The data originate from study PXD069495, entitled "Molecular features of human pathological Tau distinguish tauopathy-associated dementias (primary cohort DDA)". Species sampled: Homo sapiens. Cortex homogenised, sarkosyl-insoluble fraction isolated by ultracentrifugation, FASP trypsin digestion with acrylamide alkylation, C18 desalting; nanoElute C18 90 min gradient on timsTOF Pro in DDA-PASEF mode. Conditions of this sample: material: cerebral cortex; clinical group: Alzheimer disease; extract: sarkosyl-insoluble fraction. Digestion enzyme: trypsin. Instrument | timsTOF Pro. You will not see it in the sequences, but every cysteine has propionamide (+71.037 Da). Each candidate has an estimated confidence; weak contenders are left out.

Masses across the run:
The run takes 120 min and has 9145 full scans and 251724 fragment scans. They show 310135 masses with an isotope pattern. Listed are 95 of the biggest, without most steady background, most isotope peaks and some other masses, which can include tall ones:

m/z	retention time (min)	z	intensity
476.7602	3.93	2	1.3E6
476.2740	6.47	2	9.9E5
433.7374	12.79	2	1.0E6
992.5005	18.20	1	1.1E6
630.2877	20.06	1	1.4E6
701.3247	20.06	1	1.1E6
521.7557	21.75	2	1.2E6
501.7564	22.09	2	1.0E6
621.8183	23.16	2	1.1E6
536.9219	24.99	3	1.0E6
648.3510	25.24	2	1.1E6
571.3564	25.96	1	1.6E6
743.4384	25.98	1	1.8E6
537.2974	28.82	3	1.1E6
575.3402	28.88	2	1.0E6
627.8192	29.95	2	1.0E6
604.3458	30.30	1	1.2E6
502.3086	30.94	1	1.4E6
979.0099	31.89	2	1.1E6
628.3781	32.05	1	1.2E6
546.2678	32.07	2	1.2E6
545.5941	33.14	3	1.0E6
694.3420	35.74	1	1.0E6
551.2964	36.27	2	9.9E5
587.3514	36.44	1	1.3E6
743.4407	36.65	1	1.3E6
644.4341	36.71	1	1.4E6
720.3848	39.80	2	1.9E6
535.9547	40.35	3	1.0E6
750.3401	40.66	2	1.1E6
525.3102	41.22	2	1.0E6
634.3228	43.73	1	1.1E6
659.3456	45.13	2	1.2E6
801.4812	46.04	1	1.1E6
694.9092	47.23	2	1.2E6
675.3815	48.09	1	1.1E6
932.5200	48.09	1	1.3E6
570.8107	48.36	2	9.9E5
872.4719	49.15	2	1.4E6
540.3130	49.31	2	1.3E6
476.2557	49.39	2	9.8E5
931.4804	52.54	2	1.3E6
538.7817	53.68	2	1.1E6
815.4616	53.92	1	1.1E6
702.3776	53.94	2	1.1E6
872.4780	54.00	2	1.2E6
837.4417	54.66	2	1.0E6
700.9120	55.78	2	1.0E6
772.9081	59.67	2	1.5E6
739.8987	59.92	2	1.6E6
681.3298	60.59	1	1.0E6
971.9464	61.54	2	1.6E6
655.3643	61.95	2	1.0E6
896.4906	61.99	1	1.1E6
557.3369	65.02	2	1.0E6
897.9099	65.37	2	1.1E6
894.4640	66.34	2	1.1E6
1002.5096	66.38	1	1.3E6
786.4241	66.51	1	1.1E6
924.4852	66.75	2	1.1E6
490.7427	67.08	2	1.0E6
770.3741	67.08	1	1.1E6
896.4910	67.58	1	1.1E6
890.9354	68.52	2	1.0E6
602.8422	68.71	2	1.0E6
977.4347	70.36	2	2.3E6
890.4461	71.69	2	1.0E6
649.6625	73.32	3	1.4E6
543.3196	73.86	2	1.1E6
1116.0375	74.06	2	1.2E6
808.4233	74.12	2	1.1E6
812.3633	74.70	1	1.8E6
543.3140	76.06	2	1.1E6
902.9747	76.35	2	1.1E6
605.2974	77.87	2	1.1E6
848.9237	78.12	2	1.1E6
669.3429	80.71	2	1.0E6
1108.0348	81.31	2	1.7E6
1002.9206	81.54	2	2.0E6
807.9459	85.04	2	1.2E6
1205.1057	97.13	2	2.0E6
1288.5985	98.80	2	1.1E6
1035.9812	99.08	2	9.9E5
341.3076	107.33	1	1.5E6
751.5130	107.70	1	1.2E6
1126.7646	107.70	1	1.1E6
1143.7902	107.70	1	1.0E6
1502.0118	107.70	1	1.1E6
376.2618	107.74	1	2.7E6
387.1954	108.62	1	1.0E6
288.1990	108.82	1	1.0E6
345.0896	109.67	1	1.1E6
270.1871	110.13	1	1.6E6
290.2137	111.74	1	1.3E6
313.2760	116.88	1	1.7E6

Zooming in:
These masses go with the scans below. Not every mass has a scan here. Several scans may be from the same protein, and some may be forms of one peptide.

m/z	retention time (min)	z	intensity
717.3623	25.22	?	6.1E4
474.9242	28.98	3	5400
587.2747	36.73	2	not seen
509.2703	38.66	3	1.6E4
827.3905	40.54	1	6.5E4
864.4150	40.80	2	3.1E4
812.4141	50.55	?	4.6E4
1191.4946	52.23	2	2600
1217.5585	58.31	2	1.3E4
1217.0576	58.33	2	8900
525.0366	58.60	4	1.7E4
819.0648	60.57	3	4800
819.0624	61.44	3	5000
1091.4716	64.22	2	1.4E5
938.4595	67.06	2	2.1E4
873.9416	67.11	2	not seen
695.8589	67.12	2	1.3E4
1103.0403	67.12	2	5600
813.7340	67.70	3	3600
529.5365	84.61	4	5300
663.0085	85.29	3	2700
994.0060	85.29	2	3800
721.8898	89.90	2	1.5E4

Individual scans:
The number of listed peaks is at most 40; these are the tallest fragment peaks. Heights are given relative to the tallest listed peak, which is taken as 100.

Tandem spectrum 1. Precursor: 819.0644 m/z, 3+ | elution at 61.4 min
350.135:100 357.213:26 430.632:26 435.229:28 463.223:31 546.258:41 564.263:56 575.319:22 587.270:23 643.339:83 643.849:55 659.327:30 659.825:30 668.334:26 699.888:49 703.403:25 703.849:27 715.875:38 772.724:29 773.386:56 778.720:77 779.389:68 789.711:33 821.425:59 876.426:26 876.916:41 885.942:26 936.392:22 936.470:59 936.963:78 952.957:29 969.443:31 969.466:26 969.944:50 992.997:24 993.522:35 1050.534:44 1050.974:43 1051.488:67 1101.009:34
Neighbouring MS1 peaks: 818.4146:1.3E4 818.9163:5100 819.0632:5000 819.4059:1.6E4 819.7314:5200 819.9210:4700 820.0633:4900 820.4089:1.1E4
First choice: YADLTEDQLP[+15.9949]SCESLKDTIAR - less likely, 35%; or none of these - more likely than not, 65%
Protein: Phosphoglycerate mutase 1 (PGAM1, P18669), if the peptide is right
Peaks accounted for: b3 (350.14); b4 (463.22); b5-H2O (546.26); b5 (564.26); y5 (575.32); y6 (703.40); y12 2+ (703.85); b8 (936.39)

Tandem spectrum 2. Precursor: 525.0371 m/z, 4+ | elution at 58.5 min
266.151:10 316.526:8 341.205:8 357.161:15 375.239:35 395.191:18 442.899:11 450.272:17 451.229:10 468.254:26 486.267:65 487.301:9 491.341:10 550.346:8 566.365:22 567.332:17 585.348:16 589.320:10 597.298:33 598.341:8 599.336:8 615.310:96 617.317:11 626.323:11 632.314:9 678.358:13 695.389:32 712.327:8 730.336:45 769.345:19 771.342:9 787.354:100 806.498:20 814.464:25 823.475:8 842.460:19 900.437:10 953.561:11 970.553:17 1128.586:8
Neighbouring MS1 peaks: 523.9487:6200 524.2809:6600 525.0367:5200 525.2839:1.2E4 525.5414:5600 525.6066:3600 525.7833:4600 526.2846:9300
First choice: NLKPIKPMQFLGDEE[-18.0106]TVR - less likely, 30%; or NLKPIKPMQFLGDEET[-18.0106]VR - less likely, 5%; or none of these - more likely than not, 65%
The doubt is over which residue is modified.
Protein: Phosphoglycerate mutase 1 (PGAM1, P18669), if the peptide is right
Peaks accounted for, assuming the first: y6-NH3 2+ (357.16); y3 (375.24); y4-H2O (468.25); y4 (486.27); b5 (566.37); int. PIKPM (567.33); y5-H2O (597.30); b10 2+ (599.34); y5 (615.31); int. PIKPMQ (695.39); y6-H2O (712.33); y6 (730.34); y7-H2O (769.35); y7 (787.35); y8 (900.44)

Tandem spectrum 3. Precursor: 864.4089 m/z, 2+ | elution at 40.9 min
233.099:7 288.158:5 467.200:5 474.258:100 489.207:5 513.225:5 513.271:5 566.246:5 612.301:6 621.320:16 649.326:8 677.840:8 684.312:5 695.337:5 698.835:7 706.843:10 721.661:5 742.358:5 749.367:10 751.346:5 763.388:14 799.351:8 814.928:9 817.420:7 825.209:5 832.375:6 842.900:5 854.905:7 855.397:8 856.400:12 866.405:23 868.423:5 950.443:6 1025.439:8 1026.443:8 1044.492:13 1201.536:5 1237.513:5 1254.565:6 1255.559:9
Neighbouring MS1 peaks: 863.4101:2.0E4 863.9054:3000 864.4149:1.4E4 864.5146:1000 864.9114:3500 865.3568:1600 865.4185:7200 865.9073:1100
First choice: SDLN[+0.9840]GPVDNNNIPETK - about even, 60%; or none of these - about even, 40%
Protein: Amyloid-beta A4 precursor protein-binding family A member 2 (APBA2, Q99767), if the peptide is right
Peaks accounted for: a3 (288.16); y4 (474.26); y11-NH3 2+ (612.30); y12 2+ (649.33); b7 (684.31); y13 2+ (706.84); y14 2+ (763.39); b8 (799.35); precursor-H2O 2+ (855.40); y9 (1044.49); b12-NH3 (1237.51); b12 (1254.57)

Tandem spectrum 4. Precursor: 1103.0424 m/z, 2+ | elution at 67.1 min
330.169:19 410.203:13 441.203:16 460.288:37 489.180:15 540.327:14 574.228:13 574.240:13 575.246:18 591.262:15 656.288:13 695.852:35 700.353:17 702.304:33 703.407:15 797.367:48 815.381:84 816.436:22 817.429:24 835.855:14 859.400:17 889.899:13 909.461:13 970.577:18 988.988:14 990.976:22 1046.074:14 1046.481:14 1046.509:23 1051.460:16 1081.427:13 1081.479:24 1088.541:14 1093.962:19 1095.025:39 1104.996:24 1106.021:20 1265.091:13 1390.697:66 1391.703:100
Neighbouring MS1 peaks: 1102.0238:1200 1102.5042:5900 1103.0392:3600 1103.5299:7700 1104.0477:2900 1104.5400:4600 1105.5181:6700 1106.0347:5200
First choice: DLTEDQLPSCESLKDTIAR - highly likely, 90%
Protein: Phosphoglycerate mutase 1 (PGAM1, P18669)
Peaks accounted for: b3 (330.17); b4-H2O (441.20); y4 (460.29); b5 (574.24); y12 2+ (695.85); b6 (702.30); y6 (703.41); b7-H2O (797.37); b7 (815.38); y14 2+ (816.44); y17 2+ (988.99); y12 (1390.70); y12 iso1 (1391.70)

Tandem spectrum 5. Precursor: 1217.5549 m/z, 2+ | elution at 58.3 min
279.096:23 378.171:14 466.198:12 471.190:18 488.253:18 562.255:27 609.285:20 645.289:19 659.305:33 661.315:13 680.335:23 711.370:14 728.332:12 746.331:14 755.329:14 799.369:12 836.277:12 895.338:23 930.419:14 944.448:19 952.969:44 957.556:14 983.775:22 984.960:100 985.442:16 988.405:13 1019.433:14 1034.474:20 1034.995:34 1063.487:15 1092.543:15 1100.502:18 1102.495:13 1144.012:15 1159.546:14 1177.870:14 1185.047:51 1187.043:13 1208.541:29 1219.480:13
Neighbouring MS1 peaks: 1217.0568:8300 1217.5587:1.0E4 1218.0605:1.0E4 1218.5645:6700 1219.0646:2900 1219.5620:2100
First choice: no confident match

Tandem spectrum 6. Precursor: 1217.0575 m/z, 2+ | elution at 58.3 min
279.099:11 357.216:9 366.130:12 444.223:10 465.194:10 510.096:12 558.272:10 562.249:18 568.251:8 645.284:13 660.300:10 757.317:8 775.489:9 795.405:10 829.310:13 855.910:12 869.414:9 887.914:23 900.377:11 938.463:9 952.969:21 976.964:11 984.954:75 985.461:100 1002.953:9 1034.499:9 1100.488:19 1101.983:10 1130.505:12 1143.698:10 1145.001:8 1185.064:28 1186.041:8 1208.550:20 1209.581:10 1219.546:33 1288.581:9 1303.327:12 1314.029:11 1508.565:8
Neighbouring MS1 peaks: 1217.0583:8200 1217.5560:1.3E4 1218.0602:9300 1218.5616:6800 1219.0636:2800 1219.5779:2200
First choice: no confident match

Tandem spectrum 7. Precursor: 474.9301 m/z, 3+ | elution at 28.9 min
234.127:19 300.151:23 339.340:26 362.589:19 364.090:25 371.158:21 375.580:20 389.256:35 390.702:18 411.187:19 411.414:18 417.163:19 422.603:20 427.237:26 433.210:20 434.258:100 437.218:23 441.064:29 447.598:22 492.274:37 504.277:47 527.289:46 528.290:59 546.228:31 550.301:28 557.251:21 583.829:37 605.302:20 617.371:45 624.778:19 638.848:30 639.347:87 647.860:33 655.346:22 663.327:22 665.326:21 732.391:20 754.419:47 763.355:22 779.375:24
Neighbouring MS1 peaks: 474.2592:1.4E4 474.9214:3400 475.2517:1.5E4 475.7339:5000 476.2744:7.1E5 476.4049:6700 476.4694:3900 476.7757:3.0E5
First choice: GAQLADLHLDNKK - almost certain, 99%
Protein: Ketosamine-3-kinase (FN3KRP, Q9HA64)
Peaks accounted for: y3 (389.26); y7 2+ (434.26); int. ADLH (437.22); y4 (504.28); y9 2+ (527.29); y10 2+ (583.83); y5 (617.37); b12 2+ (638.85); y11-NH3 2+ (639.35); y11 2+ (647.86); y6 (754.42)

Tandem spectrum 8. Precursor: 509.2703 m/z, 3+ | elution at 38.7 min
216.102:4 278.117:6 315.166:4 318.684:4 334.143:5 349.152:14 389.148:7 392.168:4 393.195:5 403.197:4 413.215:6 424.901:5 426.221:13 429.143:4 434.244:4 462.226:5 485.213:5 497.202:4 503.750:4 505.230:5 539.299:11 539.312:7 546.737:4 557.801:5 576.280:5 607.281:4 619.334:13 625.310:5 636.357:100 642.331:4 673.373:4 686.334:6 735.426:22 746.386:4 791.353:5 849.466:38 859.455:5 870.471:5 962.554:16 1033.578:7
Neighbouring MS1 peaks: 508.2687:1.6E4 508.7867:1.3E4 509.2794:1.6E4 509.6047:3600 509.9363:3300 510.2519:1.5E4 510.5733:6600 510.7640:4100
First choice: SQYNALNVPLHNR - almost certain, 99%
Protein: Protein phosphatase 1 regulatory subunit 21 (PPP1R21, Q6ZMI0)
Peaks accounted for: b2 (216.10); y5 2+ (318.68); int. YNA (349.15); int. NALN (413.22); y3 (426.22); y4 (539.30); y5-NH3 (619.33); y5 (636.36); y6 (735.43); b7 (791.35); y7 (849.47); y8 (962.55); y9 (1033.58)

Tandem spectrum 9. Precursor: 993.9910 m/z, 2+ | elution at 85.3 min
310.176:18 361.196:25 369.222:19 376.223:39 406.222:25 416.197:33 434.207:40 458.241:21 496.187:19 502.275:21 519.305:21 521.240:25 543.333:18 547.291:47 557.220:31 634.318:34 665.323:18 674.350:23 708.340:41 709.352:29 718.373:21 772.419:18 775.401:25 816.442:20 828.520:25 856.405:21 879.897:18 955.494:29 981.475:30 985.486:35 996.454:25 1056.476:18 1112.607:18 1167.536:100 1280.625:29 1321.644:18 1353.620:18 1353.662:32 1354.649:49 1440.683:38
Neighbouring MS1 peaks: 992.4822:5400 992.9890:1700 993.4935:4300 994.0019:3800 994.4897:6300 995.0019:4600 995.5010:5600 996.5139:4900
First choice: AASGFISPLSAECMLQYK - highly likely, 90%
Protein: Protein phosphatase 1 regulatory subunit 21 (PPP1R21, Q6ZMI0)
Peaks accounted for: y2 (310.18); b5-H2O (416.20); b5 (434.21); b6 (547.29); b7 (634.32); y5-NH3 (665.32); y6 (856.41); precursor-NH3 2+ (985.49); y8 (1056.48); y11 (1353.66); y12 (1440.68)
Probable co-eluting peptide: VLYSNMLGEENTYLWR/2 at m/z 994.49, with y2 (361.20); b3 (376.22); b6 (708.34); y7 (981.48); y9 (1167.54); y10 (1280.63)

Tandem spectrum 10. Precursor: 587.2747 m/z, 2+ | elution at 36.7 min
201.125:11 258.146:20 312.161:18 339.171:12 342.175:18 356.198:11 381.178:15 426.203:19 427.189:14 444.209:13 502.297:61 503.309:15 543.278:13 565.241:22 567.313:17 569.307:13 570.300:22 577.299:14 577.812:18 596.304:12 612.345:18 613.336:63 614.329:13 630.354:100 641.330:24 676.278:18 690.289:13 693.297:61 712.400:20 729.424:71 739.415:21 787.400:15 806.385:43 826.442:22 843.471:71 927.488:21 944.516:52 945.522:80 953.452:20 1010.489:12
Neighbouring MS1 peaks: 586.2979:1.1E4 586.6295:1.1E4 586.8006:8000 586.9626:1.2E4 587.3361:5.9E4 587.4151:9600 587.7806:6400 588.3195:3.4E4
First choice: YGFIQCSER - almost certain, 99%
Protein: Cold shock domain-containing protein E1 (CSDE1, O75534)
Peaks accounted for: y4 (565.24); y5-NH3 (676.28); y5 (693.30); y6 (806.39); y7 (953.45)

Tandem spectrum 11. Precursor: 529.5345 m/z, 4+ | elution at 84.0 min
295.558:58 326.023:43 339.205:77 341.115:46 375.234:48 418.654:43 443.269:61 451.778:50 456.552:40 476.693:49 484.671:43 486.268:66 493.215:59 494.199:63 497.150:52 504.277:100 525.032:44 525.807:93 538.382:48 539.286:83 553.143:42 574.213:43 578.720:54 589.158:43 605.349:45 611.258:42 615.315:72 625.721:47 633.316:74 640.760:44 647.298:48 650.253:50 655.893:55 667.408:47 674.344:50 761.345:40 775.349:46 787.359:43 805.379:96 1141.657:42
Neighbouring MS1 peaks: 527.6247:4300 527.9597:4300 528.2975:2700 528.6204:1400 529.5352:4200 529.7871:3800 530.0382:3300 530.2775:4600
First choice: NLKPIKPMQFLGDEETVR - highly likely, 90%
Protein: Phosphoglycerate mutase 1 (PGAM1, P18669)
Peaks accounted for: b3-NH3 (339.21); y3 (375.23); y4-H2O (486.27); y4 (504.28); precursor-H2O 4+ (525.03); b9 2+ (525.81); y5-H2O (615.32); y5 (633.32); b11 2+ (655.89); y7-H2O (787.36); y7 (805.38)

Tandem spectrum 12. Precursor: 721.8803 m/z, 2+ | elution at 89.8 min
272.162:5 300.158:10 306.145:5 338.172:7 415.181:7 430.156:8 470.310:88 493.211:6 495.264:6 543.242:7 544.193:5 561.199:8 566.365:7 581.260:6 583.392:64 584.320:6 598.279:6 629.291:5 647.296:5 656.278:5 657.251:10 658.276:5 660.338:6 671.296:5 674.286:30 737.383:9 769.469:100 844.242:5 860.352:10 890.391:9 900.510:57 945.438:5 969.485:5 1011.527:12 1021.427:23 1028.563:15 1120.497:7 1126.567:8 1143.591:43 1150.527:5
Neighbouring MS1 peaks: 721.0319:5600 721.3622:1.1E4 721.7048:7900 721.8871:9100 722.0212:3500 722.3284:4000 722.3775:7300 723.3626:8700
First choice: DAIDQMWLPVVR - almost certain, 99%
Protein: Phosphoglycerate mutase 1 (PGAM1, P18669) (or a close relative)
Peaks accounted for: a3 (272.16); b3 (300.16); b4 (415.18); y4 (470.31); b5 (543.24); y5-NH3 (566.37); y5 (583.39); b6-H2O (656.28); b6-NH3 (657.25); b6 (674.29); y6 (769.47); b7 (860.35); y7 (900.51); y8-NH3 (1011.53); y8 (1028.56); y9-NH3 (1126.57); y9 (1143.59)

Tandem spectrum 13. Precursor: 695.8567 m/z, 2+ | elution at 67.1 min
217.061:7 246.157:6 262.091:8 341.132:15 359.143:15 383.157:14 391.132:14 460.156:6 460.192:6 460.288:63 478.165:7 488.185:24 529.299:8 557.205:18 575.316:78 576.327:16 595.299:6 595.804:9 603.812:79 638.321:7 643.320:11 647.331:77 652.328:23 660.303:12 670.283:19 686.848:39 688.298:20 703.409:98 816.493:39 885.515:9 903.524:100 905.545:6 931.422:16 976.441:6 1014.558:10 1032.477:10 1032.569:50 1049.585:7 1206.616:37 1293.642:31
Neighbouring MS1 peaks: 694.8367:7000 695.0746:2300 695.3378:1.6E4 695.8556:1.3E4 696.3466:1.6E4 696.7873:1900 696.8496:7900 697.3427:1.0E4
First choice: PSCESLKDTIAR - almost certain, 99%
Protein: Phosphoglycerate mutase 1 (PGAM1, P18669)
Peaks accounted for: y2 (246.16); b3-H2O (341.13); b3 (359.14); y4 (460.29); b4 (488.19); b5-H2O (557.21); y5 (575.32); y10-NH3 2+ (595.30); y10 2+ (603.81); y11-H2O 2+ (638.32); y11 2+ (647.33); a6 (660.30); b6-H2O (670.28); precursor-H2O 2+ (686.85); b6 (688.30); y6 (703.41); y7 (816.49); y8-H2O (885.52); y8 (903.52); b8 (931.42); y9-H2O (1014.56); b9 (1032.48); y9 (1032.57); y10 (1206.62); y11 (1293.64)

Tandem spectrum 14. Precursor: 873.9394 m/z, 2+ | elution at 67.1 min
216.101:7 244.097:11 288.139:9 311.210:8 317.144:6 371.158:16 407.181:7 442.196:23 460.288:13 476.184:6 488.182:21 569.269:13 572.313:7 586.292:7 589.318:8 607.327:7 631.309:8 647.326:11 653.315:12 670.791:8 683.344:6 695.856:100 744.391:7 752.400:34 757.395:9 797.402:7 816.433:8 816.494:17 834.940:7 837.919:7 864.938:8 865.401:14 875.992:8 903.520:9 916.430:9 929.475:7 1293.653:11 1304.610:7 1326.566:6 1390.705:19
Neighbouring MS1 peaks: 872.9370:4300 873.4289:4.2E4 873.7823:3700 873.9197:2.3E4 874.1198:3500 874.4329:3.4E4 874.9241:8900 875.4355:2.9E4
Compared with scan 13, the neutral mass is about 356.17 Da heavier. The peaks in common include that scan's y4, y7, y8, y11 and y11 2+.
First choice: DQLPSCESLKDTIAR - almost certain, 99%
Protein: Phosphoglycerate mutase 1 (PGAM1, P18669)
Peaks accounted for: a2 (216.10); b2 (244.10); y4 (460.29); int. PSCE (488.18); y11 2+ (647.33); y12 2+ (695.86); y13 2+ (752.40); y14 2+ (816.43); y7 (816.49); precursor-H2O 2+ (864.94); y8 (903.52); y11 (1293.65); y12 (1390.71)

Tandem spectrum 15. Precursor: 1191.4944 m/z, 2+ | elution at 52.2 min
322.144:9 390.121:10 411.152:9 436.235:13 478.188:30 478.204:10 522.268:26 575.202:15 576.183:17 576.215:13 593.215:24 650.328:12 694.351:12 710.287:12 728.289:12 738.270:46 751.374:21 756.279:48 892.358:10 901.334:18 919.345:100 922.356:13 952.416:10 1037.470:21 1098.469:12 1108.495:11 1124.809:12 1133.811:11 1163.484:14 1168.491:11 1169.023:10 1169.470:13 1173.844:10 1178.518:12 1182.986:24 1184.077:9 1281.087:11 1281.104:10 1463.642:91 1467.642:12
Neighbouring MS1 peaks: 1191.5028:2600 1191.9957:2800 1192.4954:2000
First choice: EGYQDYYPEEAN[+0.9840]GNTGASPYR - more likely than not, 70%; or EGYQDYYPEEANGN[+0.9840]TGASPYR - less likely, 25%
The doubt is over which residue is modified.
Protein: Amyloid-beta A4 precursor protein-binding family A member 2 (APBA2, Q99767)
Peaks accounted for, assuming the first: a3 (322.14); b4 (478.19); y4 (522.27); b5-H2O (575.20); b5-NH3 (576.18); b5 (593.22); y6 (650.33); a6 (728.29); b6-H2O (738.27); y7 (751.37); b6 (756.28); b7-H2O (901.33); b7 (919.35); y10 (1037.47); y19 2+ (1098.47); y11 (1108.50); precursor-NH3 2+ (1182.99); y14 (1463.64)

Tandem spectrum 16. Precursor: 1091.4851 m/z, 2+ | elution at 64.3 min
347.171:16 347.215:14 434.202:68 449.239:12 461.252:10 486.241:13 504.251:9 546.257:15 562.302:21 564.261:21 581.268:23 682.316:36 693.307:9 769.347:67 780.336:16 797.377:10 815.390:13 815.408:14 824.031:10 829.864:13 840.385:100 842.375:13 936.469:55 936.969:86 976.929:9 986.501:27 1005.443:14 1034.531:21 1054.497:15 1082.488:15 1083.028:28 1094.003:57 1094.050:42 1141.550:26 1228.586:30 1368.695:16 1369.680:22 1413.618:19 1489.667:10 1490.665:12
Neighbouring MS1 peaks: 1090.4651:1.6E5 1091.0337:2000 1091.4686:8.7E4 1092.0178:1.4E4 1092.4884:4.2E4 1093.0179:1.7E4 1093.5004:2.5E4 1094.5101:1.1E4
First choice: TALYDESCSSTLASTFSN[+0.9840]GR - highly likely, 90%
Protein: Neuroendocrine convertase 2 (PCSK2, P16519)
Peaks accounted for: y3 (347.17); y4 (434.20); b4 (449.24); b5-H2O (546.26); b5 (564.26); y5 (581.27); y6 (682.32); b6 (693.31); y7 (769.35); b7 (780.34); y8 (840.39); y18 2+ (1005.44); precursor-H2O 2+ (1082.49); y11 (1141.55); y12 (1228.59); b13 (1413.62); y14 (1489.67); y14 iso1 (1490.67)

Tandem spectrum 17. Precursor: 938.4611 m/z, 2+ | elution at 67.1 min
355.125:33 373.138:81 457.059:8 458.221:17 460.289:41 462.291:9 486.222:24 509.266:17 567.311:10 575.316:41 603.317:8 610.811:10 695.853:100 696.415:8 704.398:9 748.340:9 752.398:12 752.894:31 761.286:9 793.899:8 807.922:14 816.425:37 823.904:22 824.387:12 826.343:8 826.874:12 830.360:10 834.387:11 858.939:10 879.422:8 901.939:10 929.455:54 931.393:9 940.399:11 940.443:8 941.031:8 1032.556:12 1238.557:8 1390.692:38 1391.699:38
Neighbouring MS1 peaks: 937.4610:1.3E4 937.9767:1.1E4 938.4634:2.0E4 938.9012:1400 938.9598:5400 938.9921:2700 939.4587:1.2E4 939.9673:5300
Against scan 14, this peptide measures about 129.04 Da heavier. The peaks in common include that scan's y4, y12, y12 2+, y13 2+ and y14 2+. Moved by the same mass: scan 14's b2 to 373.14 (b3 here), y8 to 1032.56 (y9 here).
First choice: EDQLPSCESLKDTIAR - highly likely, 90%
Protein: Phosphoglycerate mutase 1 (PGAM1, P18669)
Peaks accounted for: b3-H2O (355.13); b3 (373.14); y4 (460.29); b4 (486.22); y5 (575.32); y12 2+ (695.85); y13 2+ (752.40); y14-NH3 2+ (807.92); y14 2+ (816.43); b7-H2O (826.34); precursor-H2O 2+ (929.46); y9 (1032.56); y12 (1390.69); y12 iso1 (1391.70)

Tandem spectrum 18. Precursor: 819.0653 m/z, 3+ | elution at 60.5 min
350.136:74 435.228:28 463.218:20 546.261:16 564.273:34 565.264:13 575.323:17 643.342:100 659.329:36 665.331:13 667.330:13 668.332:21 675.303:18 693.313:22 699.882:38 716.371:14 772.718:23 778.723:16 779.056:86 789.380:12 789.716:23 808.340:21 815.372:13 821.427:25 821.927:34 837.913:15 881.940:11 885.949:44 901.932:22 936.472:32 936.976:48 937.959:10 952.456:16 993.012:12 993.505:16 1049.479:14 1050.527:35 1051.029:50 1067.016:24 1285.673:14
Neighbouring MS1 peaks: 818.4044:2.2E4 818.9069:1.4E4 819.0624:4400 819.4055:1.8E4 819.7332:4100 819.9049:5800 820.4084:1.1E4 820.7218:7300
First choice: YADLTEDQLP[+15.9949]SCESLKDTIAR - less likely, 35%; or none of these - more likely than not, 65%
Protein: Phosphoglycerate mutase 1 (PGAM1, P18669), if the peptide is right
Peaks accounted for: b3 (350.14); a4 (435.23); b4 (463.22); b5-H2O (546.26); b5 (564.27); y5 (575.32); b6-H2O (675.30); b6 (693.31); b7 (808.34); y15 2+ (881.94); y16-NH3 2+ (937.96); b9 (1049.48)

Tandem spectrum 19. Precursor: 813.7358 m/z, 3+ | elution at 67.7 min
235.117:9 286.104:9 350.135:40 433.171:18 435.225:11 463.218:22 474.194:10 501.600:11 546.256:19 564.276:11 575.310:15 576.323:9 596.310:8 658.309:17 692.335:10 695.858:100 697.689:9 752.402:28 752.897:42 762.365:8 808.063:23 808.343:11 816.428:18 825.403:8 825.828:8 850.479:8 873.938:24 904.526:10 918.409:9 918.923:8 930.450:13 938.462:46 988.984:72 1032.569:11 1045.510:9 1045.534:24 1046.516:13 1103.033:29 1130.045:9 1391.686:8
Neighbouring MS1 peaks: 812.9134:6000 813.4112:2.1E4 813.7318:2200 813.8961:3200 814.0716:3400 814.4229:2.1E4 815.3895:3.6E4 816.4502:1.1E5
Relative to scan 4, this peptide measures about 234.12 Da heavier. Recurring here: scan 4's y12 2+, y14 2+ and y17 2+. Shifted by that mass: that scan's b3 to 564.28 (b5 here), b5 to 808.34 (b7 here).
First choice: YADLTEDQLPSCESLKDTIAR - almost certain, 99%
Protein: Phosphoglycerate mutase 1 (PGAM1, P18669)
Peaks accounted for: b3 (350.14); a4 (435.23); b4 (463.22); b5-H2O (546.26); b5 (564.28); y5 (575.31); y12 2+ (695.86); y13 2+ (752.40); precursor-NH3 3+ (808.06); b7 (808.34); y14 2+ (816.43); y15 2+ (873.94); y16 2+ (938.46); y17 2+ (988.98); y9 (1032.57); y18 2+ (1045.53); y19 2+ (1103.03); y20-NH3 2+ (1130.05)

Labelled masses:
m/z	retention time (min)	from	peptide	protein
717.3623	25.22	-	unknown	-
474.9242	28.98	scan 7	GAQLADLHLDNKK	FN3KRP
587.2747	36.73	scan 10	YGFIQCSER	CSDE1
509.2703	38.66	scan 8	SQYNALNVPLHNR	PPP1R21
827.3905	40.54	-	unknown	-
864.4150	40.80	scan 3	SDLN[+0.9840]GPVDNNNIPETK (uncertain)	APBA2, if the peptide is right
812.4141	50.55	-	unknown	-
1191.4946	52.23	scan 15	EGYQDYYPEEAN[+0.9840]GNTGASPYR (site uncertain)	APBA2
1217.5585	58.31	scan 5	unknown	-
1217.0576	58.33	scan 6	unknown	-
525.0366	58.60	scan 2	NLKPIKPMQFLGDEE[-18.0106]TVR (only a guess)	PGAM1, if the peptide is right
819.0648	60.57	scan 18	YADLTEDQLP[+15.9949]SCESLKDTIAR (only a guess)	PGAM1, if the peptide is right
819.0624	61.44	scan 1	YADLTEDQLP[+15.9949]SCESLKDTIAR (only a guess)	PGAM1, if the peptide is right
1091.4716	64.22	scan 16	TALYDESCSSTLASTFSN[+0.9840]GR	PCSK2
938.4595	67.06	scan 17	EDQLPSCESLKDTIAR	PGAM1
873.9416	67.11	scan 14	DQLPSCESLKDTIAR	PGAM1
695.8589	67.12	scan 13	PSCESLKDTIAR	PGAM1
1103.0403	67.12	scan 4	DLTEDQLPSCESLKDTIAR	PGAM1
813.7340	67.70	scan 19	YADLTEDQLPSCESLKDTIAR	PGAM1
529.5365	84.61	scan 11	NLKPIKPMQFLGDEETVR	PGAM1
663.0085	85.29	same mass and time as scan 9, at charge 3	AASGFISPLSAECMLQYK	PPP1R21
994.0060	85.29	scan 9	AASGFISPLSAECMLQYK	PPP1R21
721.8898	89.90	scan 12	DAIDQMWLPVVR	PGAM1 (or a close relative)

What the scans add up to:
- Scans 4, 11, 12, 13, 14, 17 and 19: 7 peptides of Phosphoglycerate mutase 1 (PGAM1, P18669). These scans cover residues 72-83, 142-162 and 223-240 of its 254 residues. 1 of the peptides could also come from a close relative. Scans 1, 2 and 18 may belong here too.
- Scans 8 and 9: 2 peptides of Protein phosphatase 1 regulatory subunit 21 (PPP1R21, Q6ZMI0). These scans cover residues 234-246 and 504-521 of its 780 residues.